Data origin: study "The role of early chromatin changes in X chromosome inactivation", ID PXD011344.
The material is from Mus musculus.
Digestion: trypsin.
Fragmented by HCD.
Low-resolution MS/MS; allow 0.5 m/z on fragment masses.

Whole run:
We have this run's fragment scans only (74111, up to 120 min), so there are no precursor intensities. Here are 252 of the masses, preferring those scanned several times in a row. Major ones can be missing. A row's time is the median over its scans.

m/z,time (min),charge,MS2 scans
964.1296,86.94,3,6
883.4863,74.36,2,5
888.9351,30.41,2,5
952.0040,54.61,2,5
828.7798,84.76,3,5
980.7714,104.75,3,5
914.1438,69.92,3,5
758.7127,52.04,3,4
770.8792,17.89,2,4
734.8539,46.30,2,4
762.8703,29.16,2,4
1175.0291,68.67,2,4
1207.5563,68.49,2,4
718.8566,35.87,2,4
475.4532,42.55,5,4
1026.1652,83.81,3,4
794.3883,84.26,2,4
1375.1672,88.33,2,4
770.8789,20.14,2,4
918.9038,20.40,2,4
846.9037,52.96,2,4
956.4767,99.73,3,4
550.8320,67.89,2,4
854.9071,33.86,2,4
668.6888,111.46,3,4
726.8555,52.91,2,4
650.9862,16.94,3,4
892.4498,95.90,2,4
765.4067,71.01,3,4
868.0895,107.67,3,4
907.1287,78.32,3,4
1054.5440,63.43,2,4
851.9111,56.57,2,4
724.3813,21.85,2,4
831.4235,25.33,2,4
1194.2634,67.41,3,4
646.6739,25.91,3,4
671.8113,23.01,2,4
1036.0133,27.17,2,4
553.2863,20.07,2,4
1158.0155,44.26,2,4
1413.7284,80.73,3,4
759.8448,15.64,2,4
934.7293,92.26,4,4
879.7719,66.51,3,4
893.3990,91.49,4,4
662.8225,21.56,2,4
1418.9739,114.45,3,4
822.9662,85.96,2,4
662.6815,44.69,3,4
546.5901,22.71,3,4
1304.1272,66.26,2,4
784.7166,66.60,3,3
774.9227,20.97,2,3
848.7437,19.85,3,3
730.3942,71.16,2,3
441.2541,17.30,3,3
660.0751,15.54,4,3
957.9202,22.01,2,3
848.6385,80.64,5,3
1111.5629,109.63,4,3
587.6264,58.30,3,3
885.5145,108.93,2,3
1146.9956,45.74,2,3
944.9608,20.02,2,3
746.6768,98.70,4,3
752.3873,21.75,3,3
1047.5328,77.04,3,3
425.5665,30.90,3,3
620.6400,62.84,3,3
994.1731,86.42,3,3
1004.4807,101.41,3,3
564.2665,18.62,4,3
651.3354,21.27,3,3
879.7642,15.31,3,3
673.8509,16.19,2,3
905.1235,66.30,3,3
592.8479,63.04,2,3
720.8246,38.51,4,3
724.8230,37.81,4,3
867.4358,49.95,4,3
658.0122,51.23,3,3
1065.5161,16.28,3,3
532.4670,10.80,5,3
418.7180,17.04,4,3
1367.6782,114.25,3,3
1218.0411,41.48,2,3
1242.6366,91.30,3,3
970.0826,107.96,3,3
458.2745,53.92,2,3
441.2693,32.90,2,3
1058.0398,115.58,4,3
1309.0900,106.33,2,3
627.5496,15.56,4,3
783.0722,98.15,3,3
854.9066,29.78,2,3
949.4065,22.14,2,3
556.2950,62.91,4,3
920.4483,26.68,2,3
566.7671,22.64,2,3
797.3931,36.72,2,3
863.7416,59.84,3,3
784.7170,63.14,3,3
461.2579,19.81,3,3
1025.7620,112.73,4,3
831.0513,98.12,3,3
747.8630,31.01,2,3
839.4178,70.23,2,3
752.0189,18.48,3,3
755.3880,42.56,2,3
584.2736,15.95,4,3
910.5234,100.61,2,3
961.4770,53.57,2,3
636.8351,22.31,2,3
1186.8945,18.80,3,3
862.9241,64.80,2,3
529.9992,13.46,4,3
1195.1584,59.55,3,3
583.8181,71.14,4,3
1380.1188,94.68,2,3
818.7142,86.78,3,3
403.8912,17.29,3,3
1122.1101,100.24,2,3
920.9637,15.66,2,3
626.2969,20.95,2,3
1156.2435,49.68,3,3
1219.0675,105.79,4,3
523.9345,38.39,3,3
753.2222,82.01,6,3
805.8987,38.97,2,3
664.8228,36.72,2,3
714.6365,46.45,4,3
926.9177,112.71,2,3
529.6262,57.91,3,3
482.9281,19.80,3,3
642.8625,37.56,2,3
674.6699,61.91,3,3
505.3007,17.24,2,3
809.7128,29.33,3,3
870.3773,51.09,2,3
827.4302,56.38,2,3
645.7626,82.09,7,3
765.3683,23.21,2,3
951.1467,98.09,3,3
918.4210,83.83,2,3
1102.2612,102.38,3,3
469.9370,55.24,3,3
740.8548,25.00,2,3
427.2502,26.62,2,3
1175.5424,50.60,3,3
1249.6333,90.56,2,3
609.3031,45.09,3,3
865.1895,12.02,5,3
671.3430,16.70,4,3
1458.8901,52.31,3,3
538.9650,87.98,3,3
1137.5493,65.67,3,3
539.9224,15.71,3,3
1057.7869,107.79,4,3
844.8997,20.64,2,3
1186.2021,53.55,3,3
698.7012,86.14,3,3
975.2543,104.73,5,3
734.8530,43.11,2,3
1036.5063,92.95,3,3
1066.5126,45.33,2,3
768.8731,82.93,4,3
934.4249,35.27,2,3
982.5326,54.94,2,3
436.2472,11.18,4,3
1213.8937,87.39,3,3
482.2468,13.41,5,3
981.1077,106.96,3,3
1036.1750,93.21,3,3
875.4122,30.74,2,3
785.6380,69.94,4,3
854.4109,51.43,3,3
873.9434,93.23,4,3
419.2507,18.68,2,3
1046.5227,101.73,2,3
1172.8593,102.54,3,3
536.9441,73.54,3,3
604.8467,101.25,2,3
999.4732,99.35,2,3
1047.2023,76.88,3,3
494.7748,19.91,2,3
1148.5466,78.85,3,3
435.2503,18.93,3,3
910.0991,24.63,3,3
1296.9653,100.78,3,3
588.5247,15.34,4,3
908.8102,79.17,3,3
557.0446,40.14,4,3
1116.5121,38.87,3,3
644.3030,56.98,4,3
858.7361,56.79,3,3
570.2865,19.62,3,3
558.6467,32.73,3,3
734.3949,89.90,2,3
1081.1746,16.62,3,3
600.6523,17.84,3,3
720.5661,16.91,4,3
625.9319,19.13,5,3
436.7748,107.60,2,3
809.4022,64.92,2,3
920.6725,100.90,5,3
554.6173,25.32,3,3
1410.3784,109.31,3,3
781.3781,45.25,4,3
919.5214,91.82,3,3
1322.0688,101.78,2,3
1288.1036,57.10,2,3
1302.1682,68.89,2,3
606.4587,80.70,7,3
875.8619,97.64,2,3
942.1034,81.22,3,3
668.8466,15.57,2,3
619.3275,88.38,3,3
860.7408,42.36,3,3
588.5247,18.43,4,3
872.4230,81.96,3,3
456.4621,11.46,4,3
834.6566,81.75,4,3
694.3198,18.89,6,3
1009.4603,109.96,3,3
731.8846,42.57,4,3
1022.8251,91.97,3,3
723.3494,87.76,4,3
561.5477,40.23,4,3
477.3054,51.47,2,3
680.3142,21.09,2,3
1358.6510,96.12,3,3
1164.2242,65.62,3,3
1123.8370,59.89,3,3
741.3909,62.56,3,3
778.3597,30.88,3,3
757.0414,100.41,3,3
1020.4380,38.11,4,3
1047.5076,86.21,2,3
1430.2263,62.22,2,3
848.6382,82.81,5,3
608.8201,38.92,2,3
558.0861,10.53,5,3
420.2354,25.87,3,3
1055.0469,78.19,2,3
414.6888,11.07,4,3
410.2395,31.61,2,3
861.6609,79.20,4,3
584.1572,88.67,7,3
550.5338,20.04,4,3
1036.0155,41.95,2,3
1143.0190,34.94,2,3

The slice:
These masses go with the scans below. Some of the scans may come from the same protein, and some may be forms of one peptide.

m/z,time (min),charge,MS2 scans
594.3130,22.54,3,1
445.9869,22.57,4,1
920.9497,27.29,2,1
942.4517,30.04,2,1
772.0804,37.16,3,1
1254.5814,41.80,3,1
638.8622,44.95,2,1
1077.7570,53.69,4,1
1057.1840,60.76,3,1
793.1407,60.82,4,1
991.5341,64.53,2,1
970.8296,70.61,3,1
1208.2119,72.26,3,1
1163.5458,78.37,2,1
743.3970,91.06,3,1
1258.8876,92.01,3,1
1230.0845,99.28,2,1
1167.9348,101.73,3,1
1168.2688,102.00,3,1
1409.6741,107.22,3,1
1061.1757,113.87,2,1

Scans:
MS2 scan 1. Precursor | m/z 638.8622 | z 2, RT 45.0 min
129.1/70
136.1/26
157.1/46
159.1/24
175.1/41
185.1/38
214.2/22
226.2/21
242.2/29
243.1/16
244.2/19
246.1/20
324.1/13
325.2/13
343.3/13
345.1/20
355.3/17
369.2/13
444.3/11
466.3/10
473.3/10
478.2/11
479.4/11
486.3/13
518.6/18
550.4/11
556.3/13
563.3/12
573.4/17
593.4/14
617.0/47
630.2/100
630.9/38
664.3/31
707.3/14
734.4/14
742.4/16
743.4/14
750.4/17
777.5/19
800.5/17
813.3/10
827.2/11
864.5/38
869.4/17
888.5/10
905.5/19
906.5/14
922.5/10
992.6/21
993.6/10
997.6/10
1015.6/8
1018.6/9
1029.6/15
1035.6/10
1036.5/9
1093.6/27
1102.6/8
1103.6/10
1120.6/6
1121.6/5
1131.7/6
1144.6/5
Annotation:
m/z 175.1: y1 +R
m/z 444.3: y3 +LR
m/z 573.4: y4 +E
m/z 922.5: y6 +YW
m/z 1035.6: y7 +L
m/z 242.2: b2 +QL
m/z 355.3: b3 +L
m/z 1102.6: b8
m/z 157.1: y1-H2O
m/z 556.3: y4-NH3
m/z 742.4: y5-NH3
m/z 905.5: y6-NH3
m/z 1018.6: y7-NH3
m/z 1131.7: y8-NH3
m/z 214.2: a2
m/z 630.2: p-H2O^2+
m/z 136.1: Y immonium
m/z 159.1: W immonium
m/z 906.5: y6-NH3 isotope
Possible identities:
- QLLYWELRR (98%)
Protein: APC membrane recruitment protein 1 (Amer1, Q7TS75)

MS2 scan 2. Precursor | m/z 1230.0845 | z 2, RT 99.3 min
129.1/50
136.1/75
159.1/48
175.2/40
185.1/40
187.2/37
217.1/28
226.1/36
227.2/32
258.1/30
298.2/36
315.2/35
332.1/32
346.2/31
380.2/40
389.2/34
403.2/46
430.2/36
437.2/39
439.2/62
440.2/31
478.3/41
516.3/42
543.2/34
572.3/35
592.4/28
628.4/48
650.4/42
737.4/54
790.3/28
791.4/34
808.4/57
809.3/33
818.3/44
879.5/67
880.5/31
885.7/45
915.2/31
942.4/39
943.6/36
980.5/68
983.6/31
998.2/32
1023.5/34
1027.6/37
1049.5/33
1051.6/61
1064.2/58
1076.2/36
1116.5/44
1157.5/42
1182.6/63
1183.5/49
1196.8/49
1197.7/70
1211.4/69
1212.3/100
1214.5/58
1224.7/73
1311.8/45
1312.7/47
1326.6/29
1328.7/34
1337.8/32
Annotation:
m/z 175.2: y1 +R
m/z 516.3: y4 +EIV
m/z 1224.7: y10
m/z 791.4: b8
Possible identities:
- EPSSSSLCSIDEEHLTDIEIVR (35%)
- something unlisted (65%)
Protein: Ral GTPase-activating protein subunit alpha-1 (Ralgapa1, Q6GYP7), if the peptide is right

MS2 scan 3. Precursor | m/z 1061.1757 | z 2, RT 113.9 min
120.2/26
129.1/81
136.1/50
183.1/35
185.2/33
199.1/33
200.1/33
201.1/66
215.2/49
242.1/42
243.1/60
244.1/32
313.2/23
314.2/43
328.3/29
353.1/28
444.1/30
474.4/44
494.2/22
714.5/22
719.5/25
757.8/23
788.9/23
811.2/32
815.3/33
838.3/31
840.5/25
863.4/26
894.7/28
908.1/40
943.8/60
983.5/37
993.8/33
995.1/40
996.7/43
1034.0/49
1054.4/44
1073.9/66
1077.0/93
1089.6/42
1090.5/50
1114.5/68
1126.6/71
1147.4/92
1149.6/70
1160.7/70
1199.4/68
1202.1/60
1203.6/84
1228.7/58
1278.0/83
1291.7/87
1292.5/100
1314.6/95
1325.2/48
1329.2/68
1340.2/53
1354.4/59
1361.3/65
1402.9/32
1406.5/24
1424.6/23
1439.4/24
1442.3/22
Annotation: none
Possible identities: no confident match

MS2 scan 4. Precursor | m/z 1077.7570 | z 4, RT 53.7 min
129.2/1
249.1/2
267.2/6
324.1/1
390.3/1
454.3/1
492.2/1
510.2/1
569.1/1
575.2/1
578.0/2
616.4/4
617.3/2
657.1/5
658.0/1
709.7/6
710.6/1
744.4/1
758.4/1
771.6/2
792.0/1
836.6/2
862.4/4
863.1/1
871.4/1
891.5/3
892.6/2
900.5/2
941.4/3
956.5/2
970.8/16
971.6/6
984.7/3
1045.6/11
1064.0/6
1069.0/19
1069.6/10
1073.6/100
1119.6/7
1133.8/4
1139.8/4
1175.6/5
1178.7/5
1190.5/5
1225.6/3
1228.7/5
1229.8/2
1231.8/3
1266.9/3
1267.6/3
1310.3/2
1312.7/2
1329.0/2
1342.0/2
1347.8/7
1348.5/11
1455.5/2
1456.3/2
Annotation:
m/z 616.4: y6
m/z 891.5: y8 +FQ
m/z 1175.6: y12
m/z 657.1: y13^2+ +H
m/z 984.7: y19^2+
m/z 1228.7: y23^2+
m/z 970.8: y27^3+
m/z 1119.6: y31^3+
m/z 1190.5: y33^3+ +NV
m/z 1266.9: y35^3+ +TQ
m/z 1329.0: y37^3+ +GE
m/z 1347.8: y38^3+ +G
m/z 267.2: b2 +EH
m/z 578.0: b11^2+
m/z 1045.6: b19^2+
m/z 249.1: b2-H2O
m/z 1267.6: b12-H2O
m/z 617.3: y6 isotope
Possible identities:
- EHGGETQNVSDMIPLDKTHSYSPLETQHGAGVFQPESAGR picked at isotope +1 (85%)
- something unlisted (15%)
Protein: Dystonin (Dst, Q91ZU6)

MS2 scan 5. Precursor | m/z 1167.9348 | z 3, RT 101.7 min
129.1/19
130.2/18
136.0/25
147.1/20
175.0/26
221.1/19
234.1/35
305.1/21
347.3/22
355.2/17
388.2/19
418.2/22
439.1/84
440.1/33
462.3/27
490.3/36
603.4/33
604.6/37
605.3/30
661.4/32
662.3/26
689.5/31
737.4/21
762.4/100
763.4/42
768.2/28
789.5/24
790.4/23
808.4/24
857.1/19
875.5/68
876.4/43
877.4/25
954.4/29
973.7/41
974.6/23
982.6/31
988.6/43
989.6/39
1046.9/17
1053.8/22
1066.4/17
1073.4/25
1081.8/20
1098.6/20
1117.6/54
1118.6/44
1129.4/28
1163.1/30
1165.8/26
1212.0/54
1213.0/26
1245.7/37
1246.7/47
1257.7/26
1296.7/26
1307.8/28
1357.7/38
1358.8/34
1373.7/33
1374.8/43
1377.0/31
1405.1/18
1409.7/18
Annotation:
m/z 147.1: y1 +K
m/z 234.1: y2 +S
m/z 305.1: y3 +A
m/z 418.2: y4 +L
m/z 661.4: y6 +NE
m/z 762.4: y7 +T
m/z 875.5: y8 +I
m/z 988.6: y9 +L
m/z 1117.6: y10 +E
m/z 1245.7: y11 +Q
m/z 1373.7: y12 +Q
m/z 973.7: y18^2+
m/z 1046.9: y19^2+ +F
m/z 221.1: b2 +GY
m/z 490.3: b5 +VGL
m/z 603.4: b6 +I
m/z 789.5: b7 +W
m/z 1296.7: b12
m/z 1409.7: b13 +I
m/z 1129.4: b21^2+
m/z 1257.7: b23^2+ +QE
m/z 129.1: y1-H2O
m/z 462.3: a5
m/z 136.0: Y immonium
m/z 763.4: y7 isotope
m/z 876.4: y8 isotope
m/z 1118.6: y10 isotope
Possible identities:
- GYVGLIWPHSGEIFPTSSSLQQELITNELASK (99%)
Protein: Dystonin (Dst, Q91ZU6)

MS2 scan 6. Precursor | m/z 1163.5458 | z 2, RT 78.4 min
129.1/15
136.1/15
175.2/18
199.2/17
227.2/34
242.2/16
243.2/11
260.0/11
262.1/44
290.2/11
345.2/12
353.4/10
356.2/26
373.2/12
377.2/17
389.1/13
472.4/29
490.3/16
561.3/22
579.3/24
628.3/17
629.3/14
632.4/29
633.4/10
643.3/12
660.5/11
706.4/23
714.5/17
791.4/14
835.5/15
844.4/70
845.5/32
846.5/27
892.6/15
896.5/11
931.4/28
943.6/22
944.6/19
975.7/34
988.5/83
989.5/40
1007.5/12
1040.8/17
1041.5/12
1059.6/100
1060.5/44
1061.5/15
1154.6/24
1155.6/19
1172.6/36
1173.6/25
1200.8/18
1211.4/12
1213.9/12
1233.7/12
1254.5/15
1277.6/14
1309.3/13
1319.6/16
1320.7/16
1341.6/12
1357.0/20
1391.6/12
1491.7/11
Annotation:
m/z 175.2: y1 +R
m/z 262.1: y2 +S
m/z 377.2: y3 +D
m/z 490.3: y4 +L
m/z 561.3: y5 +A
m/z 632.4: y6 +A
m/z 844.4: y8 +PD
m/z 931.4: y9 +S
m/z 988.5: y10 +G
m/z 1059.6: y11 +A
m/z 1172.6: y12 +L
m/z 1319.6: y13 +F
m/z 660.5: y13^2+
m/z 1491.7: y15 +GD
m/z 227.2: b2 +IL
m/z 356.2: b3 +E
m/z 835.5: b7
m/z 1007.5: b9 +GD
m/z 199.2: a2
m/z 1041.5: y11-H2O or y20-H2O^2+
m/z 136.1: Y immonium
m/z 845.5: y8 isotope
m/z 989.5: y10 isotope
m/z 1060.5: y11 isotope
m/z 1173.6: y12 isotope
m/z 1320.7: y13 isotope
Possible identities:
- ILEYNSDGDFLAGSPDAALDSR (99%)
Protein: Mex3 RNA binding family member A (Mex3a, G3UYU0)

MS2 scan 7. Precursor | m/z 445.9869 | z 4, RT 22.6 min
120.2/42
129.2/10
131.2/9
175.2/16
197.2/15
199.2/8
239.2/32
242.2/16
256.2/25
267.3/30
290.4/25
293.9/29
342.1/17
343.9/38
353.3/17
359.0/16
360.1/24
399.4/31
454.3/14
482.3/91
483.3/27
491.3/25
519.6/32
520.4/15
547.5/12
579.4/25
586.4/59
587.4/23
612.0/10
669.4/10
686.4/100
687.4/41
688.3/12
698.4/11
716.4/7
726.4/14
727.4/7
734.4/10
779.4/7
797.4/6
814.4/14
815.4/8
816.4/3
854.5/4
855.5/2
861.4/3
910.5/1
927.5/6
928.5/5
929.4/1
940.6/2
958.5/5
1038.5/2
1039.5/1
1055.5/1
Annotation:
m/z 175.2: y1 +R
m/z 686.4: y5
m/z 343.9: y5^2+
m/z 814.4: y6 +Q
m/z 927.5: y7 +L
m/z 1055.5: y8 +Q
m/z 256.2: b2 +VR
m/z 353.3: b3 +P
m/z 482.3: b4 +E
m/z 579.4: b5 +P
m/z 290.4: b5^2+
m/z 726.4: b6 +F
m/z 854.5: b7 +Q
m/z 669.4: y5-NH3
m/z 797.4: y6-NH3
m/z 239.2: b2-NH3
m/z 454.3: a4
m/z 698.4: a6
m/z 120.2: F immonium
m/z 483.3: b4 isotope
m/z 687.4: y5 isotope
m/z 727.4: b6 isotope
m/z 815.4: y6 isotope
m/z 855.5: b7 isotope
Possible identities:
- VRPEPFQLQPNHYR (99%)
Protein: APC membrane recruitment protein 1 (Amer1, Q7TS75)

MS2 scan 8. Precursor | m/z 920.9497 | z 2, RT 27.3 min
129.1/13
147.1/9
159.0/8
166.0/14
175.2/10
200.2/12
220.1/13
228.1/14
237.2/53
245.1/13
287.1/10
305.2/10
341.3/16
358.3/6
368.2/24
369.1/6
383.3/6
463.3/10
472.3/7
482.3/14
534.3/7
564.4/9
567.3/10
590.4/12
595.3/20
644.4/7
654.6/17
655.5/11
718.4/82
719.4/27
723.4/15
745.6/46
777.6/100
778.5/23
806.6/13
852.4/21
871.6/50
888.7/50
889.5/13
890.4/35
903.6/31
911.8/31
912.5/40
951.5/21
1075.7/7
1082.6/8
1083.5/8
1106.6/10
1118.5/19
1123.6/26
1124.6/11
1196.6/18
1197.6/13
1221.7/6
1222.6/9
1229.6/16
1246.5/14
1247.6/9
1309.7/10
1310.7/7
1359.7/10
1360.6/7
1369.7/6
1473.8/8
Annotation:
m/z 147.1: y1 +K
m/z 305.2: y3 +GT
m/z 463.3: y5 +GT
m/z 534.3: y6 +A
m/z 718.4: y8 +PS
m/z 890.4: y10 +GD
m/z 1118.5: y12 +EV
m/z 1246.5: y13 +Q
m/z 1359.7: y14 +L
m/z 1473.8: y15 +N
m/z 871.6: y17^2+ +HM
m/z 237.2: b2 +VH
m/z 368.2: b3 +M
m/z 482.3: b4 +N
m/z 595.3: b5 +L
m/z 723.4: b6 +Q
m/z 852.4: b7 +E
m/z 951.5: b8 +V
m/z 1123.6: b10 +GD
m/z 654.6: b12^2+ +PS
m/z 129.1: y1-H2O
m/z 287.1: y3-H2O
m/z 1229.6: y13-NH3
m/z 220.1: b2-NH3
m/z 1106.6: b10-NH3
m/z 567.3: a5
m/z 911.8: p-H2O^2+
m/z 369.1: b3 isotope
m/z 719.4: y8 isotope
m/z 1124.6: b10 isotope
m/z 1247.6: y13 isotope
Possible identities:
- VHMNLQEVGDPSAGTGTK (99%)
Protein: Dystonin (Dst, Q91ZU6)

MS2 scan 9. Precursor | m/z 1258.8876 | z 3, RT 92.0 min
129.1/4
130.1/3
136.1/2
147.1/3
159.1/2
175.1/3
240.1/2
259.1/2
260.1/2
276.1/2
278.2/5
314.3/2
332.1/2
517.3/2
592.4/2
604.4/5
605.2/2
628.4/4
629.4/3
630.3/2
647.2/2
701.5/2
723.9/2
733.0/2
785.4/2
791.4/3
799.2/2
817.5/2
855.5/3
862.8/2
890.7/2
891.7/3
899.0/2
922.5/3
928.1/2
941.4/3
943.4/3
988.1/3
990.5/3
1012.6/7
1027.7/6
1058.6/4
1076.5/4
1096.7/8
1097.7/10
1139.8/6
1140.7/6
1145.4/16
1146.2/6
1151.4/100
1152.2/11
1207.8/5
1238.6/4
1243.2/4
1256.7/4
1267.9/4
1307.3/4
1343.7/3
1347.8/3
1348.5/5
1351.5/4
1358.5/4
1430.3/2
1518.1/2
Annotation: none
Possible identities: unknown

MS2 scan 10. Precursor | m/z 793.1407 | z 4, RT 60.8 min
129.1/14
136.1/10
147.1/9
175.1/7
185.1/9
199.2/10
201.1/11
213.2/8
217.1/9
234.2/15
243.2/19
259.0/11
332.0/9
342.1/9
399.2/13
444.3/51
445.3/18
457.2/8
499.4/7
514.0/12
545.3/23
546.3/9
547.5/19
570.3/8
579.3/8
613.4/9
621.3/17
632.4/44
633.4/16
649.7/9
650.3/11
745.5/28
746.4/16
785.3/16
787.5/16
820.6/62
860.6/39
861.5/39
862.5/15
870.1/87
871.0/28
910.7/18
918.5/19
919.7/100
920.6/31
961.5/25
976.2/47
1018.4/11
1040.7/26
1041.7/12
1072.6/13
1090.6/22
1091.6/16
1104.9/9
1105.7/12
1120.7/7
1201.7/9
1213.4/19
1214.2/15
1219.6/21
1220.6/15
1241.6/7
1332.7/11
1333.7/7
Annotation:
m/z 147.1: y1 +K
m/z 234.2: y2 +S
m/z 444.3: y4 +PL
m/z 545.3: y5 +T
m/z 632.4: y6 +S
m/z 745.5: y7 +L
m/z 860.6: y8 +D
m/z 961.5: y9 +T
m/z 1090.6: y10 +E
m/z 1219.6: y11 +E
m/z 1332.7: y12 +I
m/z 514.0: b10^2+
m/z 1241.6: b12 +SQ
m/z 621.3: b12^2+
m/z 820.6: b16^2+
m/z 547.5: b16^3+
m/z 870.1: b17^2+ +V
m/z 919.7: b18^2+ +V
m/z 976.2: b19^2+ +I
m/z 1040.7: b20^2+ +E
m/z 1213.4: b23^2+ +ETD
m/z 129.1: y1-H2O
m/z 1201.7: y11-H2O
m/z 199.2: b2-NH3
m/z 1072.6: y20^2+ or y10-H2O
m/z 445.3: y4 isotope
m/z 546.3: y5 isotope
m/z 633.4: y6 isotope
m/z 746.4: y7 isotope
m/z 1091.6: y10 isotope
m/z 1220.6: y11 isotope
m/z 1333.7: y12 isotope
Possible identities:
- SKTHDGLSEASQGPEDVVIEETDLSTPLSK (99%)
Protein: APC membrane recruitment protein 1 (Amer1, Q7TS75)

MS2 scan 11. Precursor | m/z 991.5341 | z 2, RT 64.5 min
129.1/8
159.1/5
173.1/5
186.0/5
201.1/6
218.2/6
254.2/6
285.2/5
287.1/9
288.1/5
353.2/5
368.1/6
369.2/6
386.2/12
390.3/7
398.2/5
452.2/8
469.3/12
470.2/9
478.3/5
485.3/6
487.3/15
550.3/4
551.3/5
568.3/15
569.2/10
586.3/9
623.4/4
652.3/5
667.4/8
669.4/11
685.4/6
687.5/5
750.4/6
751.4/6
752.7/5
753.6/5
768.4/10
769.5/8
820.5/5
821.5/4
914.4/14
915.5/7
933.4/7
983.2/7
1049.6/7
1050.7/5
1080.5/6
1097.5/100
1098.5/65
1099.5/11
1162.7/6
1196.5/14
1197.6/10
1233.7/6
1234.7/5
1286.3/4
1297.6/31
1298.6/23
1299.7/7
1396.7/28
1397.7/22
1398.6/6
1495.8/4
Annotation:
m/z 218.2: y2 +AK
m/z 478.3: y4 +FL
m/z 1049.6: y9
m/z 1233.7: y11 +AL
m/z 386.2: b3 +KEQ
m/z 933.4: b8
m/z 129.1: y1-H2O
m/z 201.1: y2-NH3
m/z 368.1: b3-H2O
m/z 369.2: b3-NH3
m/z 1050.7: y9 isotope
m/z 1234.7: y11 isotope
Possible identities:
- KEQFSEALQTTQIFLAK (90%)
Protein: Dystonin (Dst, Q91ZU6)

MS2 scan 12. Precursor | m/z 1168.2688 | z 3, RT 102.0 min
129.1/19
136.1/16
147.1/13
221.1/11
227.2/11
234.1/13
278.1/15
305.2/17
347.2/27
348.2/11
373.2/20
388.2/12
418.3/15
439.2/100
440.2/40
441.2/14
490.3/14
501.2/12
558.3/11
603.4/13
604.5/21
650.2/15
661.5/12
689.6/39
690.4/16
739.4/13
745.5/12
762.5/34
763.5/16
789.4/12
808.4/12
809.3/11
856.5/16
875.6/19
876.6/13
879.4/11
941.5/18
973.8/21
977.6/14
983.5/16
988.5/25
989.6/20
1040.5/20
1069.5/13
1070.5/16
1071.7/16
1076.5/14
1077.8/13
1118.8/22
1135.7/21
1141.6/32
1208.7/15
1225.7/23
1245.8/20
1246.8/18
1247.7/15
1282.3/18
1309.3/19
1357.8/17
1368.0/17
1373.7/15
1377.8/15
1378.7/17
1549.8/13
Annotation:
m/z 147.1: y1 +K
m/z 234.1: y2 +S
m/z 305.2: y3 +A
m/z 418.3: y4 +L
m/z 661.5: y6 +NE
m/z 762.5: y7 +T
m/z 875.6: y8 +I
m/z 988.5: y9 +L
m/z 1245.8: y11 +QE
m/z 1373.7: y12 +Q
m/z 973.8: y18^2+
m/z 221.1: b2 +GY
m/z 490.3: b5 +VGL
m/z 603.4: b6 +I
m/z 789.4: b7 +W
m/z 129.1: y1-H2O
m/z 136.1: Y immonium
m/z 763.5: y7 isotope
m/z 876.6: y8 isotope
m/z 989.6: y9 isotope
m/z 1246.8: y11 isotope
Possible identities:
- GYVGLIWPHSGEIFPTSSSLQQELITNELASK picked at isotope +1 (80%)
- something unlisted (20%)
Protein: Dystonin (Dst, Q91ZU6), if the peptide is right

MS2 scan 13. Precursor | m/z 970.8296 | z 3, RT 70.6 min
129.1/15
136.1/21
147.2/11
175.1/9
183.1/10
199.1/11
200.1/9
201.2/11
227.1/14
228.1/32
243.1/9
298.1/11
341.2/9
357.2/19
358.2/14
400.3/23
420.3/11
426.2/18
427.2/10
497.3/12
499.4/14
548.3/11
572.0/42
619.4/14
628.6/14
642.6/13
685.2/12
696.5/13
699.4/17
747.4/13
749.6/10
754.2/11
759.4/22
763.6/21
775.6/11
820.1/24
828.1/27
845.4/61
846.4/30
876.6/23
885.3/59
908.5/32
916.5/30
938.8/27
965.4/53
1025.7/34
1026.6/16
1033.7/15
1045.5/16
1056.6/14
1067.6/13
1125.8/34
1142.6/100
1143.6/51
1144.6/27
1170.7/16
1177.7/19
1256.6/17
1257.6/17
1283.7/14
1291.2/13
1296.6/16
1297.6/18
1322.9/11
Annotation:
m/z 147.2: y1 +K
m/z 420.3: y3 +SW
m/z 548.3: y4 +Q
m/z 619.4: y5 +A
m/z 845.4: y7 +PE
m/z 916.5: y8 +A
m/z 1045.5: y9 +E
m/z 1142.6: y10 +P
m/z 572.0: y10^2+
m/z 1256.6: y11 +N
m/z 228.1: b2 +VQ
m/z 357.2: b3 +E
m/z 1170.7: b10
m/z 1283.7: b11 +L
m/z 642.6: b11^2+
m/z 763.6: b13^2+ +LE
m/z 828.1: b14^2+ +E
m/z 885.3: b15^2+ +N
m/z 1033.7: b18^2+ +PEA
m/z 129.1: y1-H2O
m/z 846.4: y7 isotope
m/z 1143.6: y10 isotope
Possible identities:
- VQELKDKLSELLEENPEAPEAQSWK (99%)
Protein: Dystonin (Dst, Q91ZU6)

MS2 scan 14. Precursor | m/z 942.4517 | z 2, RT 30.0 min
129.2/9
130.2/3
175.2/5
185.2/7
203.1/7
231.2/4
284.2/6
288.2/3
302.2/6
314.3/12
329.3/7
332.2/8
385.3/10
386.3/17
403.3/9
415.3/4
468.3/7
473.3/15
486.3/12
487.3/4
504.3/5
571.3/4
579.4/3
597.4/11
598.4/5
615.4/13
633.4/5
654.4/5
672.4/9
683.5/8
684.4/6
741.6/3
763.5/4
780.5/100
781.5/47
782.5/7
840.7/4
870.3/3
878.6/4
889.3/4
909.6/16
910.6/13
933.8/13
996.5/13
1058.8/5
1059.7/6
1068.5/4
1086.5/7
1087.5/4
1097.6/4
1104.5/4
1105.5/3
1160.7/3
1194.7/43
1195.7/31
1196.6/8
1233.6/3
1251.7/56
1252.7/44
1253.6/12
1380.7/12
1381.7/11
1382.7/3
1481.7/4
Annotation:
m/z 329.3: y3 +PGR
m/z 386.3: y4 +G
m/z 473.3: y5 +S
m/z 683.5: y7 +PL
m/z 780.5: y8 +P
m/z 909.6: y9 +E
m/z 996.5: y10 +S
m/z 1097.6: y11 +T
m/z 1194.7: y12 +P
m/z 1251.7: y13 +G
m/z 1380.7: y14 +E
m/z 741.6: y15^2+ +T
m/z 203.1: b2 +TT
m/z 332.2: b3 +E
m/z 403.3: b4 +A
m/z 504.3: b5 +T
m/z 633.4: b6 +E
m/z 1104.5: b11
m/z 763.5: y8-NH3
m/z 1233.6: y13-H2O
m/z 185.2: b2-H2O
m/z 314.3: b3-H2O
m/z 385.3: b4-H2O
m/z 486.3: b5-H2O
m/z 615.4: b6-H2O
m/z 672.4: b7-H2O
m/z 1086.5: b11-H2O
m/z 933.8: p-H2O^2+
m/z 781.5: y8 isotope
m/z 1105.5: b11 isotope
m/z 1195.7: y12 isotope
m/z 1252.7: y13 isotope
m/z 1381.7: y14 isotope
Possible identities:
- TTEATEGPTSEPPLSGPGR (99%)
Protein: APC membrane recruitment protein 1 (Amer1, Q7TS75)

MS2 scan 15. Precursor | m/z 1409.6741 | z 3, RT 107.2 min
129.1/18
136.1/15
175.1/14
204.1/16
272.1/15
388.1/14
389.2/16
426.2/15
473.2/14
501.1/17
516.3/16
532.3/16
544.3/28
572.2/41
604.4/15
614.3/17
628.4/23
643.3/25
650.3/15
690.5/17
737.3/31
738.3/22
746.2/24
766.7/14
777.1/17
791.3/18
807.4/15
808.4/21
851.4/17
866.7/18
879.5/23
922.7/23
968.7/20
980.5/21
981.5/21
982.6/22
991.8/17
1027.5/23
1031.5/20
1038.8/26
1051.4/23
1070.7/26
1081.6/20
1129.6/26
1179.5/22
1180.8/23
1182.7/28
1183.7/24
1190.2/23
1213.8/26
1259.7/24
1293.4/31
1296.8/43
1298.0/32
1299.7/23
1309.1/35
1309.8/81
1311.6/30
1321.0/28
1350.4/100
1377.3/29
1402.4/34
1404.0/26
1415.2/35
Annotation:
m/z 175.1: y1 +R
m/z 272.1: y2 +P
m/z 690.5: y6
m/z 389.2: y7^2+ +S
m/z 737.3: y21^3+
m/z 982.6: b27^3+
m/z 1179.5: b33^3+
m/z 1031.5: y10-NH3
m/z 136.1: Y immonium
Possible identities:
- YSDAWRVHAPGCKPLSTFRQNSLGCIGECGVDSAFEAPR picked at isotope +2 (30%)
- something unlisted (70%)
Protein: Mex3 RNA binding family member A (Mex3a, G3UYU0), if the peptide is right

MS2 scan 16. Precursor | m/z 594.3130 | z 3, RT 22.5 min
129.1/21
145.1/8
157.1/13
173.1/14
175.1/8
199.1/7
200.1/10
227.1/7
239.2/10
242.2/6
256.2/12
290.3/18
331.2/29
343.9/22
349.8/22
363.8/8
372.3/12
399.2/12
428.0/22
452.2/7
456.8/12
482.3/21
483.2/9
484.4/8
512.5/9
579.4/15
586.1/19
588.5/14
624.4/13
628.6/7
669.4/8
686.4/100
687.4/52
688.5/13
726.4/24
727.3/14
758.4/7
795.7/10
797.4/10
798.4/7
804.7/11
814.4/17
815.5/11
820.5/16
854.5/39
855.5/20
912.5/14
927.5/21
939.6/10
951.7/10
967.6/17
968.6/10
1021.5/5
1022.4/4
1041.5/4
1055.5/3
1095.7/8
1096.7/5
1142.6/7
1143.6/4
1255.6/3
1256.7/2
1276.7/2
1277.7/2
Same neutral mass as scan 7, at another charge and at about the same time. The peaks in common include that scan's b6, b7, y1, y5, y5^2+, y6, y7 and y8.
Annotation:
m/z 175.1: y1 +R
m/z 686.4: y5
m/z 343.9: y5^2+
m/z 814.4: y6 +Q
m/z 927.5: y7 +L
m/z 1055.5: y8 +Q
m/z 256.2: b2 +VR
m/z 129.1: b2^2+
m/z 482.3: b4 +PE
m/z 579.4: b5 +P
m/z 290.3: b5^2+
m/z 726.4: b6 +F
m/z 363.8: b6^2+
m/z 854.5: b7 +Q
m/z 428.0: b7^2+
m/z 967.6: b8 +L
m/z 1095.7: b9 +Q
m/z 157.1: y1-H2O
m/z 669.4: y5-NH3
m/z 797.4: y6-NH3
m/z 239.2: b2-NH3
m/z 483.2: b4 isotope
m/z 687.4: y5 isotope
m/z 727.3: b6 isotope
m/z 815.5: y6 isotope
m/z 855.5: b7 isotope
m/z 968.6: b8 isotope
m/z 1096.7: b9 isotope
Possible identities:
- VRPEPFQLQPNHYR (99%)
Protein: APC membrane recruitment protein 1 (Amer1, Q7TS75)

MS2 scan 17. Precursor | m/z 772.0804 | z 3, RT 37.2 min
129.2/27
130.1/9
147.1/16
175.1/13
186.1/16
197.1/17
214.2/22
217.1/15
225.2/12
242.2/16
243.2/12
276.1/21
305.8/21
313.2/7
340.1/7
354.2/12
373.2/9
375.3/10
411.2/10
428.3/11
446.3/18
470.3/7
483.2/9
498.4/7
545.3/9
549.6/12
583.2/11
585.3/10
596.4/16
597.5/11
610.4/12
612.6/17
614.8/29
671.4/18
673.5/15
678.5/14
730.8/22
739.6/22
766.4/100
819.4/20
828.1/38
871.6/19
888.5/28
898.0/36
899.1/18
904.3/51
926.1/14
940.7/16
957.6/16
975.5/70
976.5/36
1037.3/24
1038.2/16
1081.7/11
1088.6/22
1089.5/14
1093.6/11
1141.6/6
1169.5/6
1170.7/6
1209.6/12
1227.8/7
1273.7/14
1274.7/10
Annotation:
m/z 147.1: y1 +K
m/z 276.1: y2 +E
m/z 375.3: y3 +V
m/z 446.3: y4 +A
m/z 545.3: y5 +V
m/z 673.5: y6 +Q
m/z 888.5: y8 +SQ
m/z 975.5: y9 +S
m/z 1088.6: y10 +I
m/z 1273.7: y12 +GQ
m/z 1037.3: y19^2+
m/z 1093.6: y20^2+ +L
m/z 242.2: b2 +QL
m/z 129.2: y1-H2O
m/z 428.3: y4-H2O
m/z 225.2: b2-NH3
m/z 354.2: b3-NH3
m/z 483.2: b4-NH3
m/z 1209.6: b11-NH3
m/z 926.1: b17-H2O^2+
m/z 214.2: a2
m/z 766.4: p-H2O^3+
m/z 976.5: y9 isotope
m/z 1089.5: y10 isotope
m/z 1274.7: y12 isotope
Possible identities:
- QLEETKALQGQISSQQVAVEK (99%)
Protein: Dystonin (Dst, Q91ZU6)

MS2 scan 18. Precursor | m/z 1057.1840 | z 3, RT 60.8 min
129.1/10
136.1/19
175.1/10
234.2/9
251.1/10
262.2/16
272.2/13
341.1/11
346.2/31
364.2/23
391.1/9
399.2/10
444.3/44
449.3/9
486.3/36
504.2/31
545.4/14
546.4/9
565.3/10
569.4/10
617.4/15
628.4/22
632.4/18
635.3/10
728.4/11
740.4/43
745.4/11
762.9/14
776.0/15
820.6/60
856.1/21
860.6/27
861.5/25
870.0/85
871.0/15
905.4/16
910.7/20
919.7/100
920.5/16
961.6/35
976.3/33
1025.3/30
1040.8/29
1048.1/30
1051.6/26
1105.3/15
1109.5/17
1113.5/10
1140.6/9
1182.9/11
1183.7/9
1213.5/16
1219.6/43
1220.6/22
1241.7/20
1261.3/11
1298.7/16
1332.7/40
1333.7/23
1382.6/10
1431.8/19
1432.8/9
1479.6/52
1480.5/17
The same neutral mass as scan 10, at another charge and at about the same time. The peaks in common include scan 10's y4, y5, y6, y7, y8, y9, y11 and y12.
Annotation:
m/z 234.2: y2 +SK
m/z 444.3: y4 +PL
m/z 545.4: y5 +T
m/z 632.4: y6 +S
m/z 745.4: y7 +L
m/z 860.6: y8 +D
m/z 961.6: y9 +T
m/z 1219.6: y11 +EE
m/z 1332.7: y12 +I
m/z 1431.8: y13 +V
m/z 569.4: b5
m/z 1113.5: b11
m/z 1241.7: b12 +Q
m/z 1298.7: b13 +G
m/z 762.9: b15^2+ +PE
m/z 820.6: b16^2+ +D
m/z 870.0: b17^2+ +V
m/z 919.7: b18^2+ +V
m/z 976.3: b19^2+ +I
m/z 1040.8: b20^2+ +E
m/z 1105.3: b21^2+ +E
m/z 910.7: b18-H2O^2+
m/z 1051.6: p-H2O^3+
m/z 1220.6: y11 isotope
m/z 1333.7: y12 isotope
m/z 1432.8: y13 isotope
Possible identities:
- SKTHDGLSEASQGPEDVVIEETDLSTPLSK (99%)
Protein: APC membrane recruitment protein 1 (Amer1, Q7TS75)

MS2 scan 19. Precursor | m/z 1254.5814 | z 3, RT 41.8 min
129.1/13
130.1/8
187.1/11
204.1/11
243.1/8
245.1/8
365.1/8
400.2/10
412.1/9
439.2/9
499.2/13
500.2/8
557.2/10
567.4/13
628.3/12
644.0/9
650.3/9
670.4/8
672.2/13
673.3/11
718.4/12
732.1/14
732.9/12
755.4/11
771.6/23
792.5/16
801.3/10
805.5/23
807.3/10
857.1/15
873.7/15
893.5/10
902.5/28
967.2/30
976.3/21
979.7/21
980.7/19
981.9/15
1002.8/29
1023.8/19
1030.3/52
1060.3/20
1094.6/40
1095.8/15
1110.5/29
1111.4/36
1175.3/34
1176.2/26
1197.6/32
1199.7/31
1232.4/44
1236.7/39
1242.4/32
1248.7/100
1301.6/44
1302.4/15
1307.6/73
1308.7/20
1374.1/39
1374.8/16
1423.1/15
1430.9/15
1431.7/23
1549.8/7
Annotation:
m/z 439.2: y3 +YEK
m/z 567.4: y4 +Q
m/z 805.5: y14^2+
m/z 902.5: y16^2+ +GH
m/z 967.2: y17^2+ +E
m/z 1002.8: y18^2+ +A
m/z 1060.3: y19^2+ +D
m/z 1175.3: y21^2+ +ET
m/z 1374.1: y25^2+
m/z 1430.9: y26^2+ +N
m/z 1030.3: y28^3+ +EV
m/z 1197.6: y33^3+
m/z 557.2: b6
m/z 672.2: b7 +D
m/z 801.3: b8 +E
m/z 129.1: y1-H2O
m/z 400.2: a5
m/z 1110.5: y20^2+ or b22-H2O^2+
m/z 1111.4: y30^3+ or b22-NH3^2+
Possible identities:
- LGAGEEDEVNGNLLETDAEGHSEATKGNLNQQYEK picked at isotope +2 (45%)
- LGAGEEDEVN(+0.98)GNLLETDAEGHSEATKGNLNQQYEK picked at isotope +1 (25%)
- LGAGEEDEVNGN(+0.98)LLETDAEGHSEATKGNLNQQYEK picked at isotope +1 (10%)
- LGAGEEDEVNGNLLETDAEGHSEATKGN(+0.98)LNQQYEK picked at isotope +1 (5%)
- something unlisted (15%)
Protein: Dystonin (Dst, Q91ZU6)

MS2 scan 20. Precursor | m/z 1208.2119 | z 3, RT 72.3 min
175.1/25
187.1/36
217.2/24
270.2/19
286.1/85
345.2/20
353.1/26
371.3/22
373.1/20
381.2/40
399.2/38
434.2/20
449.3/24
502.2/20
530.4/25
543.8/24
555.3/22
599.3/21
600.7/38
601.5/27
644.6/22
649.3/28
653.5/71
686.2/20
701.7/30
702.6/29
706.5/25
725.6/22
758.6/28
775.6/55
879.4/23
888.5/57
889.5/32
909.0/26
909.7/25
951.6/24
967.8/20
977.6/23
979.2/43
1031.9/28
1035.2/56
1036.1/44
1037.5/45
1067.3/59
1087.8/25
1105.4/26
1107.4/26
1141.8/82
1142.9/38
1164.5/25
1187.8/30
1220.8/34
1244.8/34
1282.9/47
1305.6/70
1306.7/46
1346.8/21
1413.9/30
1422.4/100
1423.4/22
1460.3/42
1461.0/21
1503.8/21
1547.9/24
Annotation:
m/z 449.3: y4
m/z 649.3: y6 +SL
m/z 879.4: y8 +TE
m/z 1037.5: y10 +SA
m/z 1305.6: y13 +PNG
m/z 653.5: y13^2+
m/z 775.6: y15^2+ +PF
m/z 1282.9: y24^2+
m/z 1460.3: y27^2+ +PEE
m/z 1503.8: y28^2+ +S
m/z 187.1: b2 +EG
m/z 286.1: b3 +V
m/z 399.2: b4 +L
m/z 381.2: b4-H2O
m/z 599.3: b6-H2O
m/z 686.2: b7-H2O
m/z 502.2: a5
m/z 530.4: b5 or b10^2+
m/z 1031.9: y19^2+ or y29^3+
m/z 1306.7: y13 isotope
Possible identities:
- EGVLMSSPEEGGEEERDLEPFPNGSATESLNMGK (90%)
Protein: Dystonin (Dst, Q91ZU6)

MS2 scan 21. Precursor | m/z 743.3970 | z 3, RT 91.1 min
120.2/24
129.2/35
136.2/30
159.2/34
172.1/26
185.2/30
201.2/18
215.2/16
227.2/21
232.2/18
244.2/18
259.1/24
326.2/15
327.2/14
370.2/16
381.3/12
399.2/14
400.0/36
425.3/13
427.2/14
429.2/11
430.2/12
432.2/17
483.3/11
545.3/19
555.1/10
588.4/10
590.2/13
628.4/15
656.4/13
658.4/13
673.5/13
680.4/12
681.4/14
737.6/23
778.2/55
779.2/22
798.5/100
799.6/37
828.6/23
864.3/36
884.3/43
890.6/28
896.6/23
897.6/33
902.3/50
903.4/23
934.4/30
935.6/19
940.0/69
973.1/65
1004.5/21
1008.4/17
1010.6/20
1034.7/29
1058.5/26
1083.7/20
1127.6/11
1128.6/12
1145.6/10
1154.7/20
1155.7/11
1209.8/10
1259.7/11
Annotation:
m/z 232.2: y2 +GR
m/z 588.4: y5 +LKD
m/z 798.5: y7 +PL
m/z 400.0: y7^2+
m/z 897.6: y8 +V
m/z 1083.7: y9 +W
m/z 1154.7: y10 +A
m/z 778.2: y14^2+
m/z 828.6: y15^2+ +T
m/z 244.2: b2 +QD
m/z 1145.6: b11
m/z 215.2: y2-NH3
m/z 227.2: b2-NH3
m/z 427.2: b4-NH3
m/z 1127.6: b11-H2O
m/z 545.3: a5
m/z 737.6: p-H2O^3+
m/z 120.2: F immonium
m/z 159.2: W immonium
m/z 799.6: y7 isotope
m/z 1155.7: y10 isotope
Possible identities:
- QDTVETPVGFAWVPLLKDGR (90%)
Protein: Dedicator of cytokinesis protein 11 (Dock11, A2AF47)

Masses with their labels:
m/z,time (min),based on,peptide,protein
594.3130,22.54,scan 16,VRPEPFQLQPNHYR,Amer1
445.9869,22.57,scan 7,VRPEPFQLQPNHYR,Amer1
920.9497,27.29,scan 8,VHMNLQEVGDPSAGTGTK,Dst
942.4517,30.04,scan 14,TTEATEGPTSEPPLSGPGR,Amer1
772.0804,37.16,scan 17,QLEETKALQGQISSQQVAVEK,Dst
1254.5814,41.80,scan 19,LGAGEEDEVNGNLLETDAEGHSEATKGNLNQQYEK picked at isotope +2 (uncertain),Dst
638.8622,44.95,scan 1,QLLYWELRR,Amer1
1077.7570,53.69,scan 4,EHGGETQNVSDMIPLDKTHSYSPLETQHGAGVFQPESAGR picked at isotope +1,Dst
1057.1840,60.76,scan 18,SKTHDGLSEASQGPEDVVIEETDLSTPLSK,Amer1
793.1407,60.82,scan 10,SKTHDGLSEASQGPEDVVIEETDLSTPLSK,Amer1
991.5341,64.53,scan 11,KEQFSEALQTTQIFLAK,Dst
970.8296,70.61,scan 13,VQELKDKLSELLEENPEAPEAQSWK,Dst
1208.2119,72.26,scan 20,EGVLMSSPEEGGEEERDLEPFPNGSATESLNMGK,Dst
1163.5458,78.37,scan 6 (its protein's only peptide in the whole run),ILEYNSDGDFLAGSPDAALDSR,Mex3a (rests on one peptide)
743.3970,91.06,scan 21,QDTVETPVGFAWVPLLKDGR,Dock11
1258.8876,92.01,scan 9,unassigned,-
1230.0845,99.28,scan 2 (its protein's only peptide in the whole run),EPSSSSLCSIDEEHLTDIEIVR (only a guess),"Ralgapa1, if the peptide is right (rests on one peptide)"
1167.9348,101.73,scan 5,GYVGLIWPHSGEIFPTSSSLQQELITNELASK,Dst
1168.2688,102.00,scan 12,GYVGLIWPHSGEIFPTSSSLQQELITNELASK picked at isotope +1 (uncertain),"Dst, if the peptide is right"
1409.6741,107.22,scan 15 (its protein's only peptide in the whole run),YSDAWRVHAPGCKPLSTFRQNSLGCIGECGVDSAFEAPR picked at isotope +2 (only a guess),"Mex3a, if the peptide is right (rests on one peptide)"
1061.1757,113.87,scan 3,unassigned,-

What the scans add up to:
- Scans 1, 7, 10, 14, 16 and 18: 4 peptides of APC membrane recruitment protein 1 (Amer1, Q7TS75). These scans cover residues 33-51, 93-122, 586-594 and 1087-1100 of its 1132 residues.
- Scans 4, 5, 8, 11, 13, 17, 19 and 20: 8 peptides of Dystonin (Dst, Q91ZU6). These scans cover residues 1484-1500, 1855-1886, 2610-2649, 2785-2818, 3093-3110, 3744-3778, 4016-4036 and 4503-4527 of its 7393 residues. Scan 12 may belong here too.